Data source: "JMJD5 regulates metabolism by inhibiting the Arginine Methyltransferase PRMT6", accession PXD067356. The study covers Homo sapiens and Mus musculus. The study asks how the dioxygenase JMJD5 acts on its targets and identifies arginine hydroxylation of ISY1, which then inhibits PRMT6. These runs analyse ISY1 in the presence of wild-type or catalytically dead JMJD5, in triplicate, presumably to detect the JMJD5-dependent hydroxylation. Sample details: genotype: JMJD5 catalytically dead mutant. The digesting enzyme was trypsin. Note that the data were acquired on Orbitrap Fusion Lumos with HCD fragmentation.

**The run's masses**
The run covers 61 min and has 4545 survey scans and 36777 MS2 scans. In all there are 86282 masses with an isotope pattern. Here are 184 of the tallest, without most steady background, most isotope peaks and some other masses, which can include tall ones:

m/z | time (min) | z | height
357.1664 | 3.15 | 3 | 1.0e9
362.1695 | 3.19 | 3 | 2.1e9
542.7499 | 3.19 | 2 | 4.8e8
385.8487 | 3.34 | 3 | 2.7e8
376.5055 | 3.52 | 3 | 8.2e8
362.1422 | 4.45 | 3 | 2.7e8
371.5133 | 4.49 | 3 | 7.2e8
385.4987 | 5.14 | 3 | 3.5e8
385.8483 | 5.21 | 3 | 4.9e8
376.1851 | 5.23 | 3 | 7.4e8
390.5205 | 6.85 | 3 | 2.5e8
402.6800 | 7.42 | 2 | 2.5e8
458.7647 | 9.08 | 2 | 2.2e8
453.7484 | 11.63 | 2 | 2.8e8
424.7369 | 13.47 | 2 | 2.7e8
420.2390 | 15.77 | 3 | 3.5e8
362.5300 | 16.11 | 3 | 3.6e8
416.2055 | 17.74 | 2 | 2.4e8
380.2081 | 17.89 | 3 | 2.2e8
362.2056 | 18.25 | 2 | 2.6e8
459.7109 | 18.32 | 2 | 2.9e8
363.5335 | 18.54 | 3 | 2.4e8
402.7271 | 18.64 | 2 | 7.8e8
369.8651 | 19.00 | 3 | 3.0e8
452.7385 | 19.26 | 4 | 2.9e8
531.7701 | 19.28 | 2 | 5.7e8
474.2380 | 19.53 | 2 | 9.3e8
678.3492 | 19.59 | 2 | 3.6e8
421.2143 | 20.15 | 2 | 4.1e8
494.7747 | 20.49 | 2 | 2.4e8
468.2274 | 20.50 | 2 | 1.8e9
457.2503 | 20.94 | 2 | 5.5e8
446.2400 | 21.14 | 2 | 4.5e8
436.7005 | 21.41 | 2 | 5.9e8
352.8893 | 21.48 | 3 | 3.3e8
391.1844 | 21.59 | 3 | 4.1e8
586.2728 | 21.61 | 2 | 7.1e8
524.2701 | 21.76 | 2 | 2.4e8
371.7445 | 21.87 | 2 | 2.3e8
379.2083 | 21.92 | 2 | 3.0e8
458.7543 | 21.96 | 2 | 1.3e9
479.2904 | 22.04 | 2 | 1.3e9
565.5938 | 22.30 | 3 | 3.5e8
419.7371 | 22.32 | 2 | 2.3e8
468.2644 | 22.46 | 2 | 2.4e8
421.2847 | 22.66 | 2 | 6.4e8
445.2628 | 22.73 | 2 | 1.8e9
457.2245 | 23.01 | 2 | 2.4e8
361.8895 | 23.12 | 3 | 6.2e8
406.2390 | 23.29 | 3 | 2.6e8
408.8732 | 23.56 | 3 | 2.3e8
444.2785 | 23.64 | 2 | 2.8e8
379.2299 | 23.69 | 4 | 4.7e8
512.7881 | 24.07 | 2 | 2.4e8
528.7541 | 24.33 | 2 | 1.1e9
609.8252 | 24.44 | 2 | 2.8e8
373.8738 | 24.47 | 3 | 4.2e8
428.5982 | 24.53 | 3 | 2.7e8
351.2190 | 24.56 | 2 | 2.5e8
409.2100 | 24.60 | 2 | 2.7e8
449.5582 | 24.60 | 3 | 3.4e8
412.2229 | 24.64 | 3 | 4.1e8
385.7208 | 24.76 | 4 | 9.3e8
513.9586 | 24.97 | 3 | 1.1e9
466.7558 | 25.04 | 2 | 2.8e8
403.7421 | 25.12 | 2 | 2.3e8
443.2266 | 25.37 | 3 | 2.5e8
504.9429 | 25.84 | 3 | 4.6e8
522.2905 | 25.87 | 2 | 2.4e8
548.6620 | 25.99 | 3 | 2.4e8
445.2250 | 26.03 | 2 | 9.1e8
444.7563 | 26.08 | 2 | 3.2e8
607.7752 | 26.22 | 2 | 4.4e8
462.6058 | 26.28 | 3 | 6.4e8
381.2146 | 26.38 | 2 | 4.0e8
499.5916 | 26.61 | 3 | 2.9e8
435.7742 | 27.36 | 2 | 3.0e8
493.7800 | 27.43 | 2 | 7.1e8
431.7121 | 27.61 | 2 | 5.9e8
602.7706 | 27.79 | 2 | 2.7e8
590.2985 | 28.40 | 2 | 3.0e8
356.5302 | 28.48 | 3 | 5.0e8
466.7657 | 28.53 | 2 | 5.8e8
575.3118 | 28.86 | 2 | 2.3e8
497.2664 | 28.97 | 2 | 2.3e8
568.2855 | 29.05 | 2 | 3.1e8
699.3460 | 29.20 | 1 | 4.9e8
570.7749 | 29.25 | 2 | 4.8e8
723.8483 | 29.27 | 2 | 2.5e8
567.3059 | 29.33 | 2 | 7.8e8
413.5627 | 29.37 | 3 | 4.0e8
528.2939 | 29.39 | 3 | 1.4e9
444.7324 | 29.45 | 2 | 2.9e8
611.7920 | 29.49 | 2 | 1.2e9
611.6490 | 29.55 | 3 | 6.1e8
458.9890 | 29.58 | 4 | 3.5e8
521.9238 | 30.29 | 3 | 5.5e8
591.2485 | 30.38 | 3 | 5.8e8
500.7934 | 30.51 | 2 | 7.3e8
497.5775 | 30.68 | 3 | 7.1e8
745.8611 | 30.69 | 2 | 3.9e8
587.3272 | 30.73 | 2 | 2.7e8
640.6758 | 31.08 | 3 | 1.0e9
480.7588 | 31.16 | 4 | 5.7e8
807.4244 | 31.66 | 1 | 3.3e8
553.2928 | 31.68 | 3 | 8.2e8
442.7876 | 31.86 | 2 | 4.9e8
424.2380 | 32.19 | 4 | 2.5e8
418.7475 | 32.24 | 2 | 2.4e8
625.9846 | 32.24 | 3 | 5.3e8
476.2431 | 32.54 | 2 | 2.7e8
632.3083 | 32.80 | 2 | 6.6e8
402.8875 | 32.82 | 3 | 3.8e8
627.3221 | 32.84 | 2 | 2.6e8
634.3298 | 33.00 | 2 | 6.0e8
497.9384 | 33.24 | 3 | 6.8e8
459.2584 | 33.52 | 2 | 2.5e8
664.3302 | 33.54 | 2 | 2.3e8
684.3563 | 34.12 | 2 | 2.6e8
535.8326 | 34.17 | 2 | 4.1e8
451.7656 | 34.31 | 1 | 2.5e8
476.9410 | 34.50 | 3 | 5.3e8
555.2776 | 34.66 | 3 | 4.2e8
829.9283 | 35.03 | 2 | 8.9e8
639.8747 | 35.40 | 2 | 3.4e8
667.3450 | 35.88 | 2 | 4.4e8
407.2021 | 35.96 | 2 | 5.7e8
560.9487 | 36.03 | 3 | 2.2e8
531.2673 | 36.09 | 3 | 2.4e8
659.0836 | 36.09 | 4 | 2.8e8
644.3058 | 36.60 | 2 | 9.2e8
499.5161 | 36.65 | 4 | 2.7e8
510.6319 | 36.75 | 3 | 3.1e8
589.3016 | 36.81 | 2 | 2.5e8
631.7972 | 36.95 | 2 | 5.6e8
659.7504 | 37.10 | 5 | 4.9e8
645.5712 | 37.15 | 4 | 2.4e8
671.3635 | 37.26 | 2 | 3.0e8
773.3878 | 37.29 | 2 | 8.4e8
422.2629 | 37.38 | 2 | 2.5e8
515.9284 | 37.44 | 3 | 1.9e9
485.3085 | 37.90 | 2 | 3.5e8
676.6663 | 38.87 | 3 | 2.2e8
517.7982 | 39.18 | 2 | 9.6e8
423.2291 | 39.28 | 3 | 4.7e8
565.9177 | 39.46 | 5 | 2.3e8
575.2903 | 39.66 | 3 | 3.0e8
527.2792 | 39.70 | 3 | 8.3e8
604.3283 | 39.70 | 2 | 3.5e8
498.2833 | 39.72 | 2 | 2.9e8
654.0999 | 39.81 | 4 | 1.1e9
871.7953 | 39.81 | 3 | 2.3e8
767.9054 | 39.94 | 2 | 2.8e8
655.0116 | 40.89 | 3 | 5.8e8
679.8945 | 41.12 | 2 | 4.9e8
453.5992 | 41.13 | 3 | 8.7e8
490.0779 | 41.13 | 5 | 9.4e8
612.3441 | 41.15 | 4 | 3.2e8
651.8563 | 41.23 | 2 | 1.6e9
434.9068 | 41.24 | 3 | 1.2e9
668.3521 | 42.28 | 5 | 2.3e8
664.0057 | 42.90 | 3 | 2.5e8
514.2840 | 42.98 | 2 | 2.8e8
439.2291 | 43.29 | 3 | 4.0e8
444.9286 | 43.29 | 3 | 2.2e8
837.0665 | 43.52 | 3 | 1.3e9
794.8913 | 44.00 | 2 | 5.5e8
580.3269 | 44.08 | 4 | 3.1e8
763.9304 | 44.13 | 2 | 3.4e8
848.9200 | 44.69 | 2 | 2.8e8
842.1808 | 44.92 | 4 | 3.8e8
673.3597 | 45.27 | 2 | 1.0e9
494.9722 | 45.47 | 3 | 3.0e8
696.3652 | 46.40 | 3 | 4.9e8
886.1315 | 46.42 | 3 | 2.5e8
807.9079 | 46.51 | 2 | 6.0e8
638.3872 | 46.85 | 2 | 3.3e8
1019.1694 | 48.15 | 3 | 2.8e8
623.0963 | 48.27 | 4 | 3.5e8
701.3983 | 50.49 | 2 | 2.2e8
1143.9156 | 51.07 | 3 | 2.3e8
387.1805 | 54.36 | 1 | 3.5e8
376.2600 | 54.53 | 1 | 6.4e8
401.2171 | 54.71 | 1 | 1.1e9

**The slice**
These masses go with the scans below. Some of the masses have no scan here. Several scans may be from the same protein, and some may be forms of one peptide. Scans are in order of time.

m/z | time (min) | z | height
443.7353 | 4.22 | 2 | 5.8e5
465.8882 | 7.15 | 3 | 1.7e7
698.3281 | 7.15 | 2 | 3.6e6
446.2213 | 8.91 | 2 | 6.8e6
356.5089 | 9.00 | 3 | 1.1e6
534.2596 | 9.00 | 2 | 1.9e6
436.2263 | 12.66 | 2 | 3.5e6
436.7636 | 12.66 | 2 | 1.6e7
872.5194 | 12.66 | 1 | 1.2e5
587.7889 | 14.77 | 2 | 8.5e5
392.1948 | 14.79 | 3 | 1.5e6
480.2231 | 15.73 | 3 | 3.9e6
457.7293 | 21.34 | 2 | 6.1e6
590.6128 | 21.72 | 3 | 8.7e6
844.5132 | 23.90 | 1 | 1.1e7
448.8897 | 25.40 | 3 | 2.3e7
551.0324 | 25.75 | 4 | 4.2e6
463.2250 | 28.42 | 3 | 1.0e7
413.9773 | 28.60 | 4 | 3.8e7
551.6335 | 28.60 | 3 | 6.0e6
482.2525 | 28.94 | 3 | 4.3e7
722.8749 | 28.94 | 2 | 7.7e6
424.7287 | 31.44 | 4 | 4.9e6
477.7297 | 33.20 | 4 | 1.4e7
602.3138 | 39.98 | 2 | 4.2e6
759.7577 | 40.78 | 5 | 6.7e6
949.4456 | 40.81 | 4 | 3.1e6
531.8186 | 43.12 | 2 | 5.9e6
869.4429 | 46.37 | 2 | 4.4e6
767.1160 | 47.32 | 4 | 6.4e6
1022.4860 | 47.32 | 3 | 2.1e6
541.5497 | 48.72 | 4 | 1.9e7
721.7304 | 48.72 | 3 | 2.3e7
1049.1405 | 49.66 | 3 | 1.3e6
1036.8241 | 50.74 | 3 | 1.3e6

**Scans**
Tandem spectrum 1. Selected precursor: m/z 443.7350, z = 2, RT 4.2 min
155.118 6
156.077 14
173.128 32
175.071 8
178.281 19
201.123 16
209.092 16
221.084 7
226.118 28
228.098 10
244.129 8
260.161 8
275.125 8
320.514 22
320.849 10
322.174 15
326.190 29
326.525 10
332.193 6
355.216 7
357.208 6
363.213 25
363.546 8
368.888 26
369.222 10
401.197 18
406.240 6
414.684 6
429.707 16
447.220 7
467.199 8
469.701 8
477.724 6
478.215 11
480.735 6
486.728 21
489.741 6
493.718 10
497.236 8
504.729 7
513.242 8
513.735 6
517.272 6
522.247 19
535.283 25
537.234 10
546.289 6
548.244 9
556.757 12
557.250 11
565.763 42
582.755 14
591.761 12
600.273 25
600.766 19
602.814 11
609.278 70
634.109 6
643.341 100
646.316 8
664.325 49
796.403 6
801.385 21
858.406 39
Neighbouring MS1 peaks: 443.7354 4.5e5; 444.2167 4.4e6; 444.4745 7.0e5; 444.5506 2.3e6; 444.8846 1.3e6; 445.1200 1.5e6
Identified fragments: 201.123 = y2-NH3, 226.118 = b2-H2O, 244.129 = b2, 322.174 = y6^2+, 332.193 = y3, 447.220 = y4, 546.289 = y5, 643.341 = y6
Likeliest peptide: DKPVDNAK [90%]

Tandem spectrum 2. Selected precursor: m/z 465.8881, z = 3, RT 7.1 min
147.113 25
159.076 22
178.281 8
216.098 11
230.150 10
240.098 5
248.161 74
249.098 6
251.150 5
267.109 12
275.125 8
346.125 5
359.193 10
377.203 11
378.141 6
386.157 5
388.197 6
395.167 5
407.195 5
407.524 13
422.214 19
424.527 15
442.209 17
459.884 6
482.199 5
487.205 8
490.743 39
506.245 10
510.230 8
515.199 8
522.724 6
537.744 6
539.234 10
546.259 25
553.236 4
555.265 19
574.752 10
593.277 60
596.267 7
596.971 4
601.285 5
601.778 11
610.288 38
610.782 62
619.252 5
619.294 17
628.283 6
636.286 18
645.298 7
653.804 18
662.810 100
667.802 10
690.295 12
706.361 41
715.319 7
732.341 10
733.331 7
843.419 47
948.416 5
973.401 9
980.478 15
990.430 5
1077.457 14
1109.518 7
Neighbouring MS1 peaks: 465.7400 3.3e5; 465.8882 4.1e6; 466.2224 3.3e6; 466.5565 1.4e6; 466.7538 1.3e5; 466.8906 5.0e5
Identified fragments: 147.113 = y1, 159.076 = b2, 216.098 = int(SQ), 230.150 = y2-H2O, 248.161 = y2, 249.098 = int(EH-H2O), 251.150 = int(HL), 267.109 = int(EH), 275.125 = int(HH), 346.125 = int(SEE), 359.193 = y3-H2O, 377.203 = y3, 395.167 = int(QEH), 422.214 = y7^2+, 442.209 = y11^3+, 459.884 = prec-H2O^3+, 482.199 = int(SQEH), 490.743 = y8^2+, 506.245 = y4, 510.230 = b9^2+, 546.259 = y9-H2O^2+, 553.236 = b5, 555.265 = y9^2+, 574.752 = b10^2+, 593.277 = y5, 610.288 = y10-H2O^2+, 610.782 = y10-NH3^2+, 619.294 = y10^2+, 653.804 = y11-H2O^2+, 662.810 = y11^2+, 690.295 = b6, 706.361 = y6, 843.419 = y7, 980.478 = y8, 1109.518 = y9
Likeliest peptide: ASQEHHLSEETK [99%]

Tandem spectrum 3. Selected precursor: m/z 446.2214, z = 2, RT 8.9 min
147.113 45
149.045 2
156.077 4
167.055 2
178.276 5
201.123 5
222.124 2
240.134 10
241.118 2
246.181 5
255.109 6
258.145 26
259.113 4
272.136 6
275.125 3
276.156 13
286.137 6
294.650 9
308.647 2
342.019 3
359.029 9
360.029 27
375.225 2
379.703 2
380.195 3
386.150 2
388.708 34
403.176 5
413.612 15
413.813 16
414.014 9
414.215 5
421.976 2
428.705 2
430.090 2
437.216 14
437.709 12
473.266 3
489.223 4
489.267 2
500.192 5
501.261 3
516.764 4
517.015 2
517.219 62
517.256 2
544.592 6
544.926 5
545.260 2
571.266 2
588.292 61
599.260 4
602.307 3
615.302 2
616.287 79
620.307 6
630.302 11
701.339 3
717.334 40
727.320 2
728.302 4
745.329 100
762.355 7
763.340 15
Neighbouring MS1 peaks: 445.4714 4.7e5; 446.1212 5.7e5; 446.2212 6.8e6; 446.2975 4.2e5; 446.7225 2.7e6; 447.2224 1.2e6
Identified fragments: 147.113 = y1, 255.109 = b2-NH3, 258.145 = y2-H2O, 259.113 = b4^2+, 272.136 = b2, 276.156 = y2, 308.647 = b5^2+, 375.225 = y3, 379.703 = y6-H2O^2+, 380.195 = y6-NH3^2+, 386.150 = b3-NH3, 388.708 = y6^2+, 403.176 = b3, 437.216 = prec-H2O^2+, 437.709 = prec-NH3^2+, 489.223 = a4, 489.267 = y4, 500.192 = b4-NH3, 501.261 = int(RMNV), 517.219 = b4, 588.292 = a5, 599.260 = b5-NH3, 616.287 = b5, 620.307 = y5, 717.334 = a6, 727.320 = b6-H2O, 728.302 = b6-NH3, 745.329 = b6
Likeliest peptide: DRMNVEK [99%]

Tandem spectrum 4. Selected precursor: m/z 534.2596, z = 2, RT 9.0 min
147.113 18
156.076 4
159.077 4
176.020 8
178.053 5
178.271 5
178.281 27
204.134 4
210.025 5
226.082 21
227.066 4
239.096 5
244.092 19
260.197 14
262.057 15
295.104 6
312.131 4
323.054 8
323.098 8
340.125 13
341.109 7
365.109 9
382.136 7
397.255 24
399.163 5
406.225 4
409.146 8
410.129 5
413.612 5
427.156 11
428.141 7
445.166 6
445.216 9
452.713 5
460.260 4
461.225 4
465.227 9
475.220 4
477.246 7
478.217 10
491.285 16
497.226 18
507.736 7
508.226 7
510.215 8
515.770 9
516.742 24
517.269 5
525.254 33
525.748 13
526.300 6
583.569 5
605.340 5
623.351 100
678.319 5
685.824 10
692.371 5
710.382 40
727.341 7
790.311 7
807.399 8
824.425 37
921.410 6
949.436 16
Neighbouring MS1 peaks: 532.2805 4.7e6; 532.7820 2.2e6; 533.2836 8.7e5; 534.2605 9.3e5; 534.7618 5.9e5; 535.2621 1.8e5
Identified fragments: 147.113 = y1, 226.082 = b2-H2O, 227.066 = b2-NH3, 244.092 = b2, 260.197 = y2, 340.125 = b3-H2O, 341.109 = b3-NH3, 397.255 = y3, 427.156 = b4-H2O, 428.141 = b4-NH3, 445.166 = b4, 461.225 = y8-NH3^2+, 477.246 = int(PEHL), 525.254 = prec-H2O^2+, 525.748 = prec-NH3^2+, 526.300 = y4, 605.340 = y5-H2O, 623.351 = y5, 692.371 = y6-H2O, 710.382 = y6, 790.311 = b7-H2O, 807.399 = y7-NH3, 824.425 = y7, 921.410 = b8
Likeliest peptide: ENNSPEHLK [99%]

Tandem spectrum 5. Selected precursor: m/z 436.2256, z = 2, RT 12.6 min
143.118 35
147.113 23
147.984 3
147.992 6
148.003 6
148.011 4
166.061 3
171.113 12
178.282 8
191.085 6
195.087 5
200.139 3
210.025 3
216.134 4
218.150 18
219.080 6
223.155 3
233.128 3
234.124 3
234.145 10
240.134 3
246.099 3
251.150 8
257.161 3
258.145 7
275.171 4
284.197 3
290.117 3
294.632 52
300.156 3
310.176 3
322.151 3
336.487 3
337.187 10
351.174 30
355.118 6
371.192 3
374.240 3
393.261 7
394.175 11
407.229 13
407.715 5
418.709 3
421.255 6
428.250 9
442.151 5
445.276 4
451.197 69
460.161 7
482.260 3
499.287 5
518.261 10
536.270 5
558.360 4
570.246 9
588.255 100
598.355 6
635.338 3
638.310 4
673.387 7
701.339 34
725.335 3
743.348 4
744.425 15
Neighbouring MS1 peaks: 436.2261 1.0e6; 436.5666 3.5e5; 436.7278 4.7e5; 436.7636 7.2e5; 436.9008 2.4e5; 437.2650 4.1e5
Identified fragments: 143.118 = a2, 147.113 = y1, 171.113 = b2, 195.087 = int(HG), 216.134 = y2-H2O, 223.155 = int(IH-CO), 234.145 = y2, 251.150 = int(IH), 284.197 = b3, 294.632 = y5^2+, 351.174 = y6^2+, 355.118 = int(HGC(+57.02)), 393.261 = a4, 394.175 = y3, 407.715 = y7^2+, 421.255 = b4, 442.151 = int(HGC(+57.02)S), 451.197 = y4, 570.246 = y5-H2O, 588.255 = y5, 638.310 = b6, 701.339 = y6, 725.335 = b7
Likeliest peptide: GLIHGC(+57.02)SK [99%]
Looks chimeric with: KADLAVQK (2+), giving 200.139 = b2, 275.171 = y2, 374.240 = y3, 428.250 = b4, 445.276 = y4, 499.287 = b5, 558.360 = y5, 598.355 = b6, 673.387 = y6, 744.425 = y7

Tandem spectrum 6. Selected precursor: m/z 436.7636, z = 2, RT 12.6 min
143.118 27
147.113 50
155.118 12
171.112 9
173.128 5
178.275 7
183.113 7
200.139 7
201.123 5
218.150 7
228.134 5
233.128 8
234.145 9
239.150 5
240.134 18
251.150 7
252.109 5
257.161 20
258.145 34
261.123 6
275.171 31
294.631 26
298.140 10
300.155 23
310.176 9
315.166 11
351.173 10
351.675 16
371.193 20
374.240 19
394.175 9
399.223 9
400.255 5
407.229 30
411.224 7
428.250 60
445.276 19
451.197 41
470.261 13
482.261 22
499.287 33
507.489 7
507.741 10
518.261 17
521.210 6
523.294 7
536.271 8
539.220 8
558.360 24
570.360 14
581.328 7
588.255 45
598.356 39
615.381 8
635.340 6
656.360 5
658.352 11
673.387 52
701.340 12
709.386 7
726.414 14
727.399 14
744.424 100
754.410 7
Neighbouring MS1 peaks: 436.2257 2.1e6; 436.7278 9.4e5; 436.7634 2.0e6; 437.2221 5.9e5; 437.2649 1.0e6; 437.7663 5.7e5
Identified fragments: 147.113 = y1, 183.113 = b2-NH3, 200.139 = b2, 228.134 = int(VQ), 257.161 = y2-H2O, 258.145 = y2-NH3, 275.171 = y2, 298.140 = b3-NH3, 300.155 = int(ADL), 315.166 = b3, 371.193 = int(ADLA), 374.240 = y3, 399.223 = int(DLAV), 400.255 = a4, 411.224 = b4-NH3, 428.250 = b4, 445.276 = y4, 482.261 = b5-NH3, 499.287 = b5, 558.360 = y5, 570.360 = a6, 581.328 = b6-NH3, 598.356 = b6, 656.360 = y6-NH3, 673.387 = y6, 709.386 = b7-NH3, 726.414 = b7, 727.399 = y7-NH3, 744.424 = y7
Likeliest peptide: KADLAVQK [99%]
Looks chimeric with: GLIHGC(+57.02)SK (2+), giving 171.112 = b2, 234.145 = y2, 394.175 = y3, 451.197 = y4, 588.255 = y5, 701.340 = y6

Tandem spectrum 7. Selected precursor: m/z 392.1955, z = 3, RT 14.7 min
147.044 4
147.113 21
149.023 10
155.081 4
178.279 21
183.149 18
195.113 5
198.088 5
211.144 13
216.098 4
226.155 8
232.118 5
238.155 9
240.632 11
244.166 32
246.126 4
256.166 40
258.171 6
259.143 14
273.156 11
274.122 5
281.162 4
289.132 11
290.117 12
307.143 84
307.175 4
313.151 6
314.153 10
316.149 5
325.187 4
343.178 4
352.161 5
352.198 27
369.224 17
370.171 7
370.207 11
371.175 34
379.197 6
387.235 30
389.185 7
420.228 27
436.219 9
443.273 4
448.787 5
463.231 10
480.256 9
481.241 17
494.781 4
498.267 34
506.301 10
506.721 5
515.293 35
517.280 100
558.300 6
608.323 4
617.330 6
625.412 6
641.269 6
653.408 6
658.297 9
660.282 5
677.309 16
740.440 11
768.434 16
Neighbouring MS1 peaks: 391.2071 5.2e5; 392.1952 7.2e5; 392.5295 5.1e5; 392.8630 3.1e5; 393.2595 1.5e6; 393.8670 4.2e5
Identified fragments: 147.113 = y1, 155.081 = int(GP), 183.149 = int(PL-CO), 198.088 = int(SQ-H2O), 211.144 = int(PL), 216.098 = int(SQ), 240.632 = b5-H2O^2+, 246.126 = int(LC(+57.02)-CO), 259.143 = y4^2+, 274.122 = int(LC(+57.02)), 289.132 = y2-H2O, 290.117 = y2-NH3, 307.143 = y2, 313.151 = int(PSQ), 352.198 = b4-H2O, 370.171 = int(GPSQ), 370.207 = b4, 371.175 = int(C(+57.02)PL), 420.228 = y3, 480.256 = b5-H2O, 481.241 = b5-NH3, 498.267 = b5, 517.280 = y4, 641.269 = b6-NH3, 658.297 = b6, 660.282 = y5-NH3, 677.309 = y5
Likeliest peptide: KGPSQC(+57.02)PLC(+57.02)K [99%]

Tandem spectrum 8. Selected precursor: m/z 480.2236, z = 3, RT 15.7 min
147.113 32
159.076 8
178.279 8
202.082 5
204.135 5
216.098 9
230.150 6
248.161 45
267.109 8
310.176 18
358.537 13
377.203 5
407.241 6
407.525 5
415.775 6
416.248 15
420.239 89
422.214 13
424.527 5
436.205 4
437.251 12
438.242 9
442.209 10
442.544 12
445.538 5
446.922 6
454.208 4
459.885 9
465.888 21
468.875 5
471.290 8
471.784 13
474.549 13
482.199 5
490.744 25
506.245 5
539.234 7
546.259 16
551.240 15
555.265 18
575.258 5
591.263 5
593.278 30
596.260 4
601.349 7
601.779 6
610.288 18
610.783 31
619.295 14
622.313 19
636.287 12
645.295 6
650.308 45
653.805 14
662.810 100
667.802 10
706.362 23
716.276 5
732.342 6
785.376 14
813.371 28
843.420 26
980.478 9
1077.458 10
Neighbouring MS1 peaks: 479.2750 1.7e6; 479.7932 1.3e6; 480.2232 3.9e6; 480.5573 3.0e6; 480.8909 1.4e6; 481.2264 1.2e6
Against scan 2, this peptide measures about 43.01 Da heavier. Shared peaks include that scan's y7, y7^2+, y8, y8^2+, y9^2+, y10^2+, y11^2+ and y11^3+. Shifted by that mass, divided by the ion's charge: that scan's b2 to 202.082, b10^2+ to 596.260.
Identified fragments: 147.113 = y1, 202.082 = b2, 216.098 = int(SQ), 230.150 = y2-H2O, 248.161 = y2, 267.109 = int(EH), 377.203 = y3, 422.214 = y7^2+, 442.209 = y11^3+, 442.544 = y11^3+ 13C, 474.549 = prec-NH3^3+, 482.199 = int(SQEH), 490.744 = y8^2+, 506.245 = y4, 546.259 = y9-H2O^2+, 555.265 = y9^2+, 593.278 = y5, 596.260 = b10^2+, 610.288 = y10-H2O^2+, 610.783 = y10-NH3^2+, 619.295 = y10^2+, 653.805 = y11-H2O^2+, 662.810 = y11^2+, 706.362 = y6, 716.276 = b6-NH3, 843.420 = y7, 980.478 = y8
Likeliest peptide: (+43.01)-ASQEHHLSEETK [85%] / anything else [15%]

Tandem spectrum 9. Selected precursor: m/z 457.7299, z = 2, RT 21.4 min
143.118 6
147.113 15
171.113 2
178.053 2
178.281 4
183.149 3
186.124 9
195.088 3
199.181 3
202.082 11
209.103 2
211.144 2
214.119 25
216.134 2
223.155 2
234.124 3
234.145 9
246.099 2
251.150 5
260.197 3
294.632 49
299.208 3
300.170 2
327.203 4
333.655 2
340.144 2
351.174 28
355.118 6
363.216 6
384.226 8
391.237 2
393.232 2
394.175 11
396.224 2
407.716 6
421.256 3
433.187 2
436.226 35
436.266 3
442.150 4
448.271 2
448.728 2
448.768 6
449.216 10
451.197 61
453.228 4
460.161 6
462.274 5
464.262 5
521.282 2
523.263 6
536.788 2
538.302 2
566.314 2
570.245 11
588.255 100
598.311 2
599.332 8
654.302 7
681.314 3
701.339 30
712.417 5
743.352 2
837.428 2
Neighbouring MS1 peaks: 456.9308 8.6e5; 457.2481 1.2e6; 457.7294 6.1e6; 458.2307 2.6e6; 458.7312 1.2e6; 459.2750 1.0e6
Compared with scan 5, this peptide measures about 43.01 Da heavier. Recurring here: that scan's y2, y3, y4, y5, y5^2+, y6, y6^2+ and y7^2+. Moved by the same mass: scan 5's b2 to 214.119, b3 to 327.203, b4 to 464.262, b6 to 681.314.
Identified fragments: 147.113 = y1, 186.124 = a2, 195.088 = int(HG), 214.119 = b2, 216.134 = y2-H2O, 223.155 = int(IH-CO), 234.145 = y2, 251.150 = int(IH), 294.632 = y5^2+, 299.208 = a3, 327.203 = b3, 351.174 = y6^2+, 355.118 = int(HGC(+57.02)), 394.175 = y3, 407.716 = y7^2+, 421.256 = int(LIHG), 433.187 = y4-H2O, 436.266 = a4, 442.150 = int(HGC(+57.02)S), 448.728 = prec-H2O^2+, 449.216 = prec-NH3^2+, 451.197 = y4, 464.262 = b4, 521.282 = b5, 570.245 = y5-H2O, 588.255 = y5, 681.314 = b6, 701.339 = y6
Likeliest peptide: (+43.01)-GLIHGC(+57.02)SK [90%]

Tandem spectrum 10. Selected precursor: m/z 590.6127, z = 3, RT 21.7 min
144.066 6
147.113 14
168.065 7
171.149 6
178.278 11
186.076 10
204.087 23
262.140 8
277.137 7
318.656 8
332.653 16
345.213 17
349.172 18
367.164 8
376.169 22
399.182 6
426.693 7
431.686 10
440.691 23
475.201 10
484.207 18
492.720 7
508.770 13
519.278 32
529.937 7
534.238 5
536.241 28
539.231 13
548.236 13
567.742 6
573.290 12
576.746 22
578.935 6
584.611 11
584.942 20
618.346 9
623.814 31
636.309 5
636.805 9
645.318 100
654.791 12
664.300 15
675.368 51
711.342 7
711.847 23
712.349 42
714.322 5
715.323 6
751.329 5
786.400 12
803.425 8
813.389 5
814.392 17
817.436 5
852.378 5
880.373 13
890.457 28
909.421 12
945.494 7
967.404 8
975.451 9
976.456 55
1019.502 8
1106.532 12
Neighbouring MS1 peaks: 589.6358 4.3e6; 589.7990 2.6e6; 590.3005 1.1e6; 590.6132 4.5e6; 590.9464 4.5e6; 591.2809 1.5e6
Identified fragments: 147.113 = y1, 262.140 = y2, 332.653 = b5^2+, 349.172 = y3, 367.164 = b6-H2O^2+, 376.169 = b6^2+, 399.182 = b3, 431.686 = b7-H2O^2+, 440.691 = b7^2+, 475.201 = b8-H2O^2+, 484.207 = b8^2+, 519.278 = y5, 536.241 = b4, 539.231 = b9-H2O^2+, 548.236 = b9^2+, 567.742 = b10-H2O^2+, 576.746 = b10^2+, 584.611 = prec-H2O^3+, 584.942 = prec-NH3^3+, 618.346 = y6, 654.791 = b12^2+, 664.300 = b5, 675.368 = y7, 751.329 = b6, 786.400 = y8-NH3, 803.425 = y8, 852.378 = a7, 880.373 = b7, 890.457 = y9, 967.404 = b8, 1019.502 = y10, 1106.532 = y11
Likeliest peptide: (-17.03)-QMRHQSESQGVGLSDK [99%]

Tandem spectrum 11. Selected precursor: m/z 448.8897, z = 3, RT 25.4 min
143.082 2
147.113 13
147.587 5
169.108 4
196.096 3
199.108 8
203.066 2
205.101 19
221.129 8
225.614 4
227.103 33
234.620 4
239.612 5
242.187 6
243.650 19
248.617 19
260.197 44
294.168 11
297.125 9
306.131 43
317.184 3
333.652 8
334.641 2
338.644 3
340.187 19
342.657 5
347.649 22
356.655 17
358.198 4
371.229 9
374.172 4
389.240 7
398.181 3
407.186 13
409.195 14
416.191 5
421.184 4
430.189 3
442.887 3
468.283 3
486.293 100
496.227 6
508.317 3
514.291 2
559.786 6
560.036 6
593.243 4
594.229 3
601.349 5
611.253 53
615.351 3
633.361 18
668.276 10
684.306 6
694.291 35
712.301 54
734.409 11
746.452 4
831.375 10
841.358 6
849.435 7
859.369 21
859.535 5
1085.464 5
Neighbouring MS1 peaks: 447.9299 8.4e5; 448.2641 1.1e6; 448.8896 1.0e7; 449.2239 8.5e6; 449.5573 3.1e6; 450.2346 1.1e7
Identified fragments: 147.113 = y1, 147.587 = b2^2+, 196.096 = b3-H2O^2+, 199.108 = int(PE-CO), 203.066 = int(DS), 205.101 = b3^2+, 227.103 = int(PE), 239.612 = b4-H2O^2+, 242.187 = y2-H2O, 243.650 = y4^2+, 248.617 = b4^2+, 260.197 = y2, 294.168 = b2, 297.125 = b5-H2O^2+, 306.131 = b5^2+, 317.184 = y5^2+, 340.187 = int(PEL), 347.649 = b6-H2O^2+, 356.655 = b6^2+, 371.229 = y3-H2O, 374.172 = int(FPE), 389.240 = y3, 409.195 = b3, 421.184 = b7-H2O^2+, 430.189 = b7^2+, 442.887 = prec-H2O^3+, 468.283 = y4-H2O, 486.293 = y4, 496.227 = b4, 593.243 = b5-H2O, 594.229 = b5-NH3, 611.253 = b5, 615.351 = y5-H2O, 633.361 = y5, 684.306 = a6, 694.291 = b6-H2O, 712.301 = b6, 734.409 = y6, 831.375 = a7, 841.358 = b7-H2O, 849.435 = y7, 859.369 = b7, 1085.464 = b9
Likeliest peptide: RHDSDTFPELK [99%]

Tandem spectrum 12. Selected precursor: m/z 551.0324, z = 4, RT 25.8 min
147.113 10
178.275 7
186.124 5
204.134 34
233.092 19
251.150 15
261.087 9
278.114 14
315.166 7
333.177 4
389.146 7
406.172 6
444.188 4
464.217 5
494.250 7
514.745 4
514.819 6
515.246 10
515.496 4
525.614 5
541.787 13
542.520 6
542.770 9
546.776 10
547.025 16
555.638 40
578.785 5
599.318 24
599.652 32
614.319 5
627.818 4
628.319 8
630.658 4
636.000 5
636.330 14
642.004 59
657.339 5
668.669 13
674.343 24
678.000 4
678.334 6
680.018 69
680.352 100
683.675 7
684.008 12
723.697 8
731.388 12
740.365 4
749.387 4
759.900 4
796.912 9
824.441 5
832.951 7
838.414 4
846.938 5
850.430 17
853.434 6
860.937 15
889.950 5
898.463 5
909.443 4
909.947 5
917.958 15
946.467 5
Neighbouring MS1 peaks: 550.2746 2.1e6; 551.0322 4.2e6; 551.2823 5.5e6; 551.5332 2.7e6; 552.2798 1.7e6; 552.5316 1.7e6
Identified fragments: 147.113 = y1, 186.124 = y2-H2O, 204.134 = y2, 261.087 = b2-NH3, 278.114 = b2, 315.166 = y3-H2O, 333.177 = y3, 389.146 = b3-NH3, 406.172 = b3, 464.217 = y4, 546.776 = prec-NH3^4+, 547.025 = prec-NH3^4+ 13C, 555.638 = y14^3+, 599.318 = y15^3+, 599.652 = y15^3+ 13C, 642.004 = y16^3+, 680.018 = y17^3+, 680.352 = y17^3+ 13C, 740.365 = b12-NH3^2+, 824.441 = y14-NH3^2+, 832.951 = y14^2+, 860.937 = b14-NH3^2+
Likeliest peptide: YNQMPVRHSRNLQLMEGK [90%]

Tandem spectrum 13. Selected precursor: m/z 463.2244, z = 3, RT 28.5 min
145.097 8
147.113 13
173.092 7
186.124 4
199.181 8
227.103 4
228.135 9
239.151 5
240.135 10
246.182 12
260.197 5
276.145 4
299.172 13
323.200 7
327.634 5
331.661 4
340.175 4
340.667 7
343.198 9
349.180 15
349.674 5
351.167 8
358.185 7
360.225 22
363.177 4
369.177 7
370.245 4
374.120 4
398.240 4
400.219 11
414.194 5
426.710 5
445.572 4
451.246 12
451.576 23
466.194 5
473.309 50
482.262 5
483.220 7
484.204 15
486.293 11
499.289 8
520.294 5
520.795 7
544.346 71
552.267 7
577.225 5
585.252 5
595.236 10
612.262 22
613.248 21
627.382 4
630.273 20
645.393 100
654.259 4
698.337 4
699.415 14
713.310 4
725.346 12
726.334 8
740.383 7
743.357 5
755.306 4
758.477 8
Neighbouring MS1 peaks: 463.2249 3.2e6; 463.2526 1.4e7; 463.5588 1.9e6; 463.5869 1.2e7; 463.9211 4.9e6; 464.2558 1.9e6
Identified fragments: nothing assigned
Likeliest peptide: unassigned

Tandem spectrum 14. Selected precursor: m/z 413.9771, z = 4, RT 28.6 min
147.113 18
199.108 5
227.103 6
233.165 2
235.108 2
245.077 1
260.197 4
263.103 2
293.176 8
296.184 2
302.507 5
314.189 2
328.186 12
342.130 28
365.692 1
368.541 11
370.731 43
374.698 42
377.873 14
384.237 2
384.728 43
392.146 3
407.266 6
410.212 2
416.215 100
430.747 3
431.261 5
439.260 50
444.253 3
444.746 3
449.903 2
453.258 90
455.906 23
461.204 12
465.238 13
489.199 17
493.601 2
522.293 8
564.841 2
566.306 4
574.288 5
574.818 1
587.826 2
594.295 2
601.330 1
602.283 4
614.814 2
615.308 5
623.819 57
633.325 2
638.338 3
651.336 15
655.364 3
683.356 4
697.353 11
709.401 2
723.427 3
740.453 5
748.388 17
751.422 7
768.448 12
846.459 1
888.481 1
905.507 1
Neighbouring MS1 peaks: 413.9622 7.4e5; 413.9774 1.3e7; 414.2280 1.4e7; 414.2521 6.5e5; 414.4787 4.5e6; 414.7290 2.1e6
Identified fragments: 147.113 = y1, 199.108 = int(PT), 227.103 = int(PE), 235.108 = int(DF-CO), 245.077 = int(ED), 260.197 = y2, 263.103 = int(DF), 296.184 = b2-NH3, 302.507 = b8^3+, 328.186 = b6^2+, 342.130 = int(PED), 365.692 = y6-H2O^2+, 374.698 = y6^2+, 377.873 = b10^3+, 384.728 = b7^2+, 392.146 = int(EDF), 407.266 = y3, 416.215 = b11^3+, 444.253 = b8-H2O^2+, 444.746 = b8-NH3^2+, 453.258 = b8^2+, 465.238 = b12^3+, 489.199 = int(PEDF), 522.293 = y4, 566.306 = b10^2+, 602.283 = int(PEDFI), 614.814 = b11-H2O^2+, 615.308 = b11-NH3^2+, 623.819 = b11^2+, 633.325 = y5-H2O, 638.338 = b6-NH3, 651.336 = y5, 655.364 = b6, 697.353 = b12^2+, 740.453 = a7, 748.388 = y6, 751.422 = b7-NH3, 768.448 = b7, 888.481 = b8-NH3, 905.507 = b8
Likeliest peptide: RRPTSGLHPEDFIK [99%]

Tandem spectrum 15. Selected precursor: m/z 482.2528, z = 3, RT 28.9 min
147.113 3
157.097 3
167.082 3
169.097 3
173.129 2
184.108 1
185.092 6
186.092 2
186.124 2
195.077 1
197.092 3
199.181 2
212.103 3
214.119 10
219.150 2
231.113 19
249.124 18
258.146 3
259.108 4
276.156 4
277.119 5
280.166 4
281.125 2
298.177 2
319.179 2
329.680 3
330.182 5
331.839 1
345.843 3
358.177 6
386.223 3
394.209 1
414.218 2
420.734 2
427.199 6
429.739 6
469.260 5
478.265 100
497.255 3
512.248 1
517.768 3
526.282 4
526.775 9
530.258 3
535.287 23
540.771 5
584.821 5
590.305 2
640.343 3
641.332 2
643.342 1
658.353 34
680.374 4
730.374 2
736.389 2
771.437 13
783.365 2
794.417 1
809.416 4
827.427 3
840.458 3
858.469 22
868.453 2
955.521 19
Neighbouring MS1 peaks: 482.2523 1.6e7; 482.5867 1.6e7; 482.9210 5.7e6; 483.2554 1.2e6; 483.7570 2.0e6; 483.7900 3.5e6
Identified fragments: 147.113 = y1, 157.097 = int(PS-CO), 167.082 = int(PS-H2O), 184.108 = int(NP-CO), 185.092 = int(PS), 186.124 = int(VN-CO), 212.103 = int(NP), 214.119 = int(VN), 249.124 = a2, 258.146 = y2-H2O, 259.108 = b2-H2O, 276.156 = y2, 277.119 = b2, 280.166 = int(PSL-H2O), 298.177 = int(PSL), 329.680 = y5^2+, 358.177 = b3-H2O, 386.223 = y6^2+, 420.734 = y7-H2O^2+, 429.739 = y7^2+, 469.260 = y8-H2O^2+, 478.265 = y8^2+, 512.248 = int(PREE), 526.282 = y9-H2O^2+, 526.775 = y9-NH3^2+, 535.287 = y9^2+, 584.821 = y10^2+, 640.343 = y5-H2O, 641.332 = y5-NH3, 658.353 = y5, 680.374 = int(PSLPRE), 771.437 = y6, 840.458 = y7-H2O, 858.469 = y7, 955.521 = y8
Likeliest peptide: EFVNPSLPREEK [99%]

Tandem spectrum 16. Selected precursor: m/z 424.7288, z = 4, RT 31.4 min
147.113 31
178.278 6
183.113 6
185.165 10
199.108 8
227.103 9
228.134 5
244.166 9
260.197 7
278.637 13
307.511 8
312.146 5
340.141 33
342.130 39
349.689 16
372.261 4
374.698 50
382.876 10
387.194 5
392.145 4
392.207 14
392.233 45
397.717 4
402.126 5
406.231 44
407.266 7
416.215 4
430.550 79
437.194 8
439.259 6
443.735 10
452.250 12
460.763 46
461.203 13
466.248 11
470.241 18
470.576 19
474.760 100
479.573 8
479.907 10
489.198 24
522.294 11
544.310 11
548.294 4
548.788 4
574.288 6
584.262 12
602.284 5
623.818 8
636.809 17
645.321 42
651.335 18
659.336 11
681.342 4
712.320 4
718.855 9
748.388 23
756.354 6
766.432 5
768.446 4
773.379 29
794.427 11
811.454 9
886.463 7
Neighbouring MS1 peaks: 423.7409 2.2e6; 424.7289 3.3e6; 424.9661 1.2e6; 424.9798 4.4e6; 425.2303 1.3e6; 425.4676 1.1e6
Identified fragments: 147.113 = y1, 199.108 = int(PT), 227.103 = int(PE), 260.197 = y2, 342.130 = int(PED), 349.689 = b6^2+, 374.698 = y6^2+, 392.145 = int(EDF), 392.207 = b10^3+, 397.717 = b7-NH3^2+, 406.231 = b7^2+, 407.266 = y3, 430.550 = b11^3+, 466.248 = b8-NH3^2+, 474.760 = b8^2+, 479.573 = b12^3+, 479.907 = b12^3+ 13C, 489.198 = int(PEDF), 522.294 = y4, 602.284 = int(PEDFI), 636.809 = b11-NH3^2+, 645.321 = b11^2+, 651.335 = y5, 681.342 = b6-NH3, 718.855 = b12^2+, 748.388 = y6, 794.427 = b7-NH3, 811.454 = b7
Likeliest peptide: (+43.01)-RRPTSGLHPEDFIK [25%] / anything else [75%]

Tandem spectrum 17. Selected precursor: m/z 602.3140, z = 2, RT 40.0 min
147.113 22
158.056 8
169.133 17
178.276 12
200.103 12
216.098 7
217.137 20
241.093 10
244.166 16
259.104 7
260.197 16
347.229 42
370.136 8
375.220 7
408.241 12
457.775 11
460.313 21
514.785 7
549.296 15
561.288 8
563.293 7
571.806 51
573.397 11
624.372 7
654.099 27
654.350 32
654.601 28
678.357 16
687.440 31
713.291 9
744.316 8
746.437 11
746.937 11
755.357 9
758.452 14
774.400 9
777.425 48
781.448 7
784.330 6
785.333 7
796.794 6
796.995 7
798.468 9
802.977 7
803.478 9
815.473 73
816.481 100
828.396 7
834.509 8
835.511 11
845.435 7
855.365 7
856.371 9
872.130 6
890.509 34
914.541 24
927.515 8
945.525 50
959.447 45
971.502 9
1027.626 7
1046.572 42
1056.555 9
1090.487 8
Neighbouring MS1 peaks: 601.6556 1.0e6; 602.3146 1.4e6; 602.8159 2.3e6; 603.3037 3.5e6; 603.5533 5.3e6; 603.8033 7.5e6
Identified fragments: 147.113 = y1, 158.056 = b1, 241.093 = b2-H2O, 259.104 = b2, 260.197 = y2, 347.229 = y3, 370.136 = b3-H2O, 460.313 = y4, 514.785 = y9-H2O^2+, 573.397 = y5, 687.440 = y6, 744.316 = b6, 798.468 = y7-H2O, 816.481 = y7, 927.515 = y8-H2O, 945.525 = y8, 1046.572 = y9
Likeliest peptide: (+43.01)-NTEENLLSLK [85%] / anything else [15%]

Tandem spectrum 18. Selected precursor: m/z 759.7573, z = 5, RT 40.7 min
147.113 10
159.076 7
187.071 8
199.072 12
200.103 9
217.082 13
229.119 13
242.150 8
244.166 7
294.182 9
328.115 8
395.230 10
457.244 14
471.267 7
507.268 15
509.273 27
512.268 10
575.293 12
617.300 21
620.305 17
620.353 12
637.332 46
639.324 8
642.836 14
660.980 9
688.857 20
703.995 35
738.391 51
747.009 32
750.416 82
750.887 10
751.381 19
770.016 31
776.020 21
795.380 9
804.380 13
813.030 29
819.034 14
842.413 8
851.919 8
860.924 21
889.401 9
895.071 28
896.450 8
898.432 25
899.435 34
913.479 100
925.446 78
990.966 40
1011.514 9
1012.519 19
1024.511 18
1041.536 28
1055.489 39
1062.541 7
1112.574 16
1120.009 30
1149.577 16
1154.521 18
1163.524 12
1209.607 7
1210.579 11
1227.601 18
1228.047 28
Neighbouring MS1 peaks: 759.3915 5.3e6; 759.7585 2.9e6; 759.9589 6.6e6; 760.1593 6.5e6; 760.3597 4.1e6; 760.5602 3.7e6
Identified fragments: 147.113 = y1, 159.076 = int(DA-CO), 187.071 = int(DA), 199.072 = int(ES-H2O), 200.103 = int(AQ), 217.082 = int(ES), 229.119 = int(EV), 242.150 = int(LQ), 294.182 = y2, 395.230 = y3, 457.244 = y7^2+, 509.273 = y4, 512.268 = y8-H2O^2+, 617.300 = b16^3+, 620.305 = y5-NH3, 637.332 = y5, 660.980 = b17^3+, 703.995 = b18^3+, 747.009 = b19^3+, 750.416 = y6, 776.020 = b20^3+, 795.380 = b14-H2O^2+, 804.380 = b14^2+, 819.034 = b21^3+, 851.919 = b15-H2O^2+, 860.924 = b15^2+, 895.071 = b23^3+, 896.450 = y7-NH3, 913.479 = y7, 925.446 = b16^2+, 990.966 = b17^2+, 1024.511 = y8-NH3, 1041.536 = y8, 1055.489 = b18^2+, 1112.574 = y9, 1120.009 = b19^2+, 1154.521 = b20-H2O^2+, 1163.524 = b20^2+, 1210.579 = y10-NH3, 1227.601 = y10, 1228.047 = b21^2+
Likeliest peptide: YPLGHEVNHSRETSIEMEESELDAQYLQNTFK [99%]

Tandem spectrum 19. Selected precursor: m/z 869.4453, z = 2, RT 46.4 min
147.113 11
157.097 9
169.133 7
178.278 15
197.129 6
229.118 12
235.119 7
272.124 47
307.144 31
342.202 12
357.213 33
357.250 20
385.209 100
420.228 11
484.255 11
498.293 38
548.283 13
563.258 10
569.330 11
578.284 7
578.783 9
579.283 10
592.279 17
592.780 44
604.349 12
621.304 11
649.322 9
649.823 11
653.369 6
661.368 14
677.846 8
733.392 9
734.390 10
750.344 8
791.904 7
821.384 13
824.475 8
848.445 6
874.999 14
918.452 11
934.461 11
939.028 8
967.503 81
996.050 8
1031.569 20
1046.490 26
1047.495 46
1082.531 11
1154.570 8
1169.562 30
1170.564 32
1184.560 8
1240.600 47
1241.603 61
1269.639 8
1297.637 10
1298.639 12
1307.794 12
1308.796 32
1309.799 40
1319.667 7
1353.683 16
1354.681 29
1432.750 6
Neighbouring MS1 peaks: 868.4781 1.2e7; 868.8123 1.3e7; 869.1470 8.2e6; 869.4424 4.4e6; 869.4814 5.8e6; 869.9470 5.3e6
Identified fragments: 147.113 = y1, 157.097 = b1, 229.118 = int(DL), 235.119 = int(PH), 272.124 = b2, 307.144 = y2, 342.202 = int(DLL), 357.213 = a3, 385.209 = b3, 420.228 = y3, 484.255 = y8^2+, 498.293 = b4, 548.283 = int(PHEAL), 569.330 = b5, 604.349 = y5, 661.368 = int(PHEALI), 733.392 = y6, 967.503 = y8, 1082.531 = y9, 1169.562 = y10, 1170.564 = y10 13C, 1240.600 = y11, 1241.603 = y11 13C, 1353.683 = y12
Likeliest peptide: (+43.01)-IDLLASDPHEALIC(+57.02)K [90%]

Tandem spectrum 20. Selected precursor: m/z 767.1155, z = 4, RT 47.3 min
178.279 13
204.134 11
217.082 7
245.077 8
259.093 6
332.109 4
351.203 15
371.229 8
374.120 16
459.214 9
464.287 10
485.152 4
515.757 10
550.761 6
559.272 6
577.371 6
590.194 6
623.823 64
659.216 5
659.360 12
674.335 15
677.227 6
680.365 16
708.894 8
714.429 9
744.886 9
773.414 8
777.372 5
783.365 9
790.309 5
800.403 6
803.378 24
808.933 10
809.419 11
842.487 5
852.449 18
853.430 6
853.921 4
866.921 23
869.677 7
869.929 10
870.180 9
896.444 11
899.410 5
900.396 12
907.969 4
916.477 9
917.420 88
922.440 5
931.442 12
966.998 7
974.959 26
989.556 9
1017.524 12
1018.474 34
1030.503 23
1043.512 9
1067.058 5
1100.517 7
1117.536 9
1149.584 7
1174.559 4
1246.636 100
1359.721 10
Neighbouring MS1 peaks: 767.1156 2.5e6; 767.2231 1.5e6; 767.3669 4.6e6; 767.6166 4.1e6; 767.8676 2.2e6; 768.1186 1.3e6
Identified fragments: 204.134 = y2, 217.082 = int(ES), 245.077 = int(ED), 259.093 = int(EE), 332.109 = int(SED), 351.203 = y3, 371.229 = b3, 374.120 = int(EDE), 459.214 = b8^2+, 464.287 = y4, 515.757 = b9^2+, 550.761 = b10-NH3^2+, 559.272 = b10^2+, 577.371 = y5, 623.823 = y10^2+, 674.335 = b6, 680.365 = y11^2+, 714.429 = y6, 744.886 = y12^2+, 783.365 = int(PC(+57.02)FQHL), 800.403 = y13-H2O^2+, 803.378 = b7, 842.487 = y7, 866.921 = y14^2+, 899.410 = b8-H2O, 900.396 = b8-NH3, 917.420 = b8, 922.440 = y15-H2O^2+, 931.442 = y15^2+, 974.959 = y16^2+, 989.556 = y8, 1018.474 = y17^2+, 1030.503 = b9, 1100.517 = b10-NH3, 1117.536 = b10, 1149.584 = y9, 1246.636 = y10, 1359.721 = y11
Likeliest peptide: KLESSEENLSSEDEELPC(+57.02)FQHLLFGK [99%]

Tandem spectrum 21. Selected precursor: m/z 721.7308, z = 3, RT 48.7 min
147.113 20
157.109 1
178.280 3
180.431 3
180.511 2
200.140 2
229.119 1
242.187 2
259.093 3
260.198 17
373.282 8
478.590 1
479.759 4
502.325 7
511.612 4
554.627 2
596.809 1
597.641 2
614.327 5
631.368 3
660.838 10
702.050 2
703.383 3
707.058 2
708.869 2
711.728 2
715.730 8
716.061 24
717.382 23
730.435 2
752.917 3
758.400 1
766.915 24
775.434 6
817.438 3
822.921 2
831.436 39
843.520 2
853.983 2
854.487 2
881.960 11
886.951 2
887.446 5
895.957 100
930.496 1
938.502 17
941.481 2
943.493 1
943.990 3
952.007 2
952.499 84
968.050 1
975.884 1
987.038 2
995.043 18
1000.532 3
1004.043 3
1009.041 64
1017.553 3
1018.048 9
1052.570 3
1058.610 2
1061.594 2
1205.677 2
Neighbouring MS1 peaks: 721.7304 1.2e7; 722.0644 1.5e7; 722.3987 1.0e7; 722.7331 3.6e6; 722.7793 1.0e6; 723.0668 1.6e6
Identified fragments: 147.113 = y1, 229.119 = int(VE), 242.187 = y2-H2O, 259.093 = int(EE), 260.198 = y2, 373.282 = y3, 479.759 = b8^2+, 502.325 = y4, 596.809 = b10^2+, 614.327 = b5, 631.368 = y5, 660.838 = b11^2+, 708.869 = b12-NH3^2+, 715.730 = prec-H2O^3+, 716.061 = prec-NH3^3+, 717.382 = b12^2+, 730.435 = y6, 758.400 = b13-NH3^2+, 766.915 = b13^2+, 775.434 = y13^2+, 822.921 = b14-NH3^2+, 831.436 = b14^2+, 843.520 = y7, 886.951 = b15-H2O^2+, 887.446 = b15-NH3^2+, 895.957 = b15^2+, 941.481 = b8-NH3, 943.493 = b16-H2O^2+, 943.990 = b16-NH3^2+, 952.007 = y16-NH3^2+, 952.499 = b16^2+, 995.043 = y17-H2O^2+, 1000.532 = b17-NH3^2+, 1004.043 = y17^2+, 1009.041 = b17^2+, 1058.610 = y9, 1205.677 = y10
Likeliest peptide: RSLQESTRFSQLVEELLK [99%]

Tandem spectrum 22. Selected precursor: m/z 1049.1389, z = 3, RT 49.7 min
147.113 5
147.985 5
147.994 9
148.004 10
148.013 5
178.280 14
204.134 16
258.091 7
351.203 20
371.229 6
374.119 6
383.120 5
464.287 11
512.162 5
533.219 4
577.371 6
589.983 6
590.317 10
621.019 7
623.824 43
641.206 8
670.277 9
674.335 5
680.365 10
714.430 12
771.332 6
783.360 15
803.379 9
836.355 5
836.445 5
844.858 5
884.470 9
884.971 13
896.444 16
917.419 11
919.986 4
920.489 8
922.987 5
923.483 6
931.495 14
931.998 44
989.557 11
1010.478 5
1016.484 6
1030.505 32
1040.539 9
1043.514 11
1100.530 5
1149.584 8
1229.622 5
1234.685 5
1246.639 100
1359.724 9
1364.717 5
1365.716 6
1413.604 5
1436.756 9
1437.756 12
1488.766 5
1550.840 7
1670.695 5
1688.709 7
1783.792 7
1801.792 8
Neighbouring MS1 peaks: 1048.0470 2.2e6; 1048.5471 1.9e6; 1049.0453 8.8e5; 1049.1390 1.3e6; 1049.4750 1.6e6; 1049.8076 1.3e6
Identified fragments: 147.113 = y1, 204.134 = y2, 258.091 = int(PC(+57.02)), 351.203 = y3, 371.229 = b3, 374.119 = int(EDE), 464.287 = y4, 533.219 = int(PC(+57.02)FQ), 577.371 = y5, 623.824 = y10^2+, 670.277 = int(PC(+57.02)FQH), 674.335 = b6, 680.365 = y11^2+, 714.430 = y6, 783.360 = int(PC(+57.02)FQHL), 803.379 = b7, 844.858 = b15-H3PO4^2+, 917.419 = b8, 989.557 = y8, 1016.484 = prec-H3PO4^3+, 1030.505 = b9, 1149.584 = y9, 1229.622 = y10-NH3, 1246.639 = y10, 1359.724 = y11, 1488.766 = y12, 1688.709 = b15-H3PO4, 1801.792 = b16-H3PO4
Likeliest peptide: KLESSEENLSS(+79.97)EDEELPC(+57.02)FQHLLFGK [50%] / KLESSEENLS(+79.97)SEDEELPC(+57.02)FQHLLFGK [50%]
The peaks do not settle the modification site.

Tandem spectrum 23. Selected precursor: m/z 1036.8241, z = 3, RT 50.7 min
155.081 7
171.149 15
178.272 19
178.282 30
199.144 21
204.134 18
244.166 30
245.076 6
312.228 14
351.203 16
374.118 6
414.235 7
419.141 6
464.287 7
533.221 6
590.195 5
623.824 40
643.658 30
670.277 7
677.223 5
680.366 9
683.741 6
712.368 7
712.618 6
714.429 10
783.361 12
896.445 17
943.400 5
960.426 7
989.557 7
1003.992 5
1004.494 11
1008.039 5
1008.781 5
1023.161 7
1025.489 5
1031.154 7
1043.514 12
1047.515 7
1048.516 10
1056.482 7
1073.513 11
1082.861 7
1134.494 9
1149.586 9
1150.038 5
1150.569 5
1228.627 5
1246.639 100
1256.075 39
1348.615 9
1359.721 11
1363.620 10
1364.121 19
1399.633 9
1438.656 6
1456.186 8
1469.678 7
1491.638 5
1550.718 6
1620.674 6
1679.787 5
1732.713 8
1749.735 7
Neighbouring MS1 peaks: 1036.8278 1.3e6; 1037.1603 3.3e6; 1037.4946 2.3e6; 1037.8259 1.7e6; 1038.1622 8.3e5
Relative to scan 20, this peptide measures about 43.02 Da heavier. The peaks in common include that scan's y4, y6, y8, y9, y10, y10^2+, y11 and y11^2+. Moved by the same mass: scan 20's b8 to 960.426, b9 to 1073.513.
Identified fragments: 204.134 = y2, 351.203 = y3, 374.118 = int(EDE), 414.235 = b3, 419.141 = int(SSED), 464.287 = y4, 533.221 = int(PC(+57.02)FQ), 623.824 = y10^2+, 670.277 = int(PC(+57.02)FQH), 680.366 = y11^2+, 714.429 = y6, 783.361 = int(PC(+57.02)FQHL), 943.400 = b8-NH3, 960.426 = b8, 989.557 = y8, 1031.154 = prec-NH3^3+, 1056.482 = b9-NH3, 1073.513 = b9, 1149.586 = y9, 1246.639 = y10, 1359.721 = y11, 1491.638 = b13, 1620.674 = b14, 1732.713 = b15-NH3, 1749.735 = b15
Likeliest peptide: (+43.01)-KLESSEENLSSEDEELPC(+57.02)FQHLLFGK [90%]

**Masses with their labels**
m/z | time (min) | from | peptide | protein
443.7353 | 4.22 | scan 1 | DKPVDNAK | BRCA1
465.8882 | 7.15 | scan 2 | ASQEHHLSEETK | BRCA1
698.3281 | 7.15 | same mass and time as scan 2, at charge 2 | ASQEHHLSEETK | BRCA1
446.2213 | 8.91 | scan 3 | DRMNVEK | BRCA1
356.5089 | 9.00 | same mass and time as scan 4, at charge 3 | ENNSPEHLK | BRCA1
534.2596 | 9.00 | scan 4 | ENNSPEHLK | BRCA1
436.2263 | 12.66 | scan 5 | GLIHGC(+57.02)SK | BRCA1
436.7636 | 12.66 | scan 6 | KADLAVQK | BRCA1
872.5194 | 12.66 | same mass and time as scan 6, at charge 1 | KADLAVQK | BRCA1
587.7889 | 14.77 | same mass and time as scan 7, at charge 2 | KGPSQC(+57.02)PLC(+57.02)K | BRCA1
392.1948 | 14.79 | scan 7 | KGPSQC(+57.02)PLC(+57.02)K | BRCA1
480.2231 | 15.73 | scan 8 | (+43.01)-ASQEHHLSEETK | BRCA1
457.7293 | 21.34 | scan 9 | (+43.01)-GLIHGC(+57.02)SK | BRCA1
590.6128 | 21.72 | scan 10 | (-17.03)-QMRHQSESQGVGLSDK | BRCA1
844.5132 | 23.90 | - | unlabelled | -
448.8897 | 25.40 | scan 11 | RHDSDTFPELK | BRCA1
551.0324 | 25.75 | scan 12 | YNQMPVRHSRNLQLMEGK | BRCA1
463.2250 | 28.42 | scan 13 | unlabelled | -
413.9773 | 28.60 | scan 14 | RRPTSGLHPEDFIK | BRCA1
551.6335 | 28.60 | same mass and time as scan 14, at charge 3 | RRPTSGLHPEDFIK | BRCA1
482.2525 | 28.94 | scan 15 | EFVNPSLPREEK | BRCA1
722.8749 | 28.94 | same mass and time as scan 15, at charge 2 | EFVNPSLPREEK | BRCA1
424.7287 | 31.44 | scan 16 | (+43.01)-RRPTSGLHPEDFIK (only a guess) | BRCA1, if the peptide is right
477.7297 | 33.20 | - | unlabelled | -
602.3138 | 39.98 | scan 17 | (+43.01)-NTEENLLSLK | BRCA1
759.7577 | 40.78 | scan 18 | YPLGHEVNHSRETSIEMEESELDAQYLQNTFK | BRCA1
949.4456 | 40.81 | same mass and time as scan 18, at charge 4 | YPLGHEVNHSRETSIEMEESELDAQYLQNTFK | BRCA1
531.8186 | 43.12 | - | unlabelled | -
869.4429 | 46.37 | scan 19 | (+43.01)-IDLLASDPHEALIC(+57.02)K | BRCA1
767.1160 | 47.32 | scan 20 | KLESSEENLSSEDEELPC(+57.02)FQHLLFGK | BRCA1
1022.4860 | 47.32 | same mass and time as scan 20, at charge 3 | KLESSEENLSSEDEELPC(+57.02)FQHLLFGK | BRCA1
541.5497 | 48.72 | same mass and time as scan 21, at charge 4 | RSLQESTRFSQLVEELLK | BRCA1
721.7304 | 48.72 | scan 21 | RSLQESTRFSQLVEELLK | BRCA1
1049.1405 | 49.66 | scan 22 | KLESSEENLSS(+79.97)EDEELPC(+57.02)FQHLLFGK (site uncertain) | BRCA1
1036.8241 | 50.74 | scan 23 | (+43.01)-KLESSEENLSSEDEELPC(+57.02)FQHLLFGK | BRCA1

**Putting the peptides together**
- Scans 1, 2, 3, 4, 5, 6, 7, 8, 9, 10, 11, 12, 14, 15, 17, 18, 19, 20, 21, 22 and 23: 17 peptides of Breast cancer type 1 susceptibility protein (BRCA1, P38398). These scans cover residues 56-65, 71-88, 111-119, 295-301, 429-443, 506-527, 655-672, 691-701, 720-731, 813-820, 831-862, 936-943, 1208-1233, 1255-1264, 1279-1290 and 1323-1338 of its 1863 residues. Scan 16 may belong here too.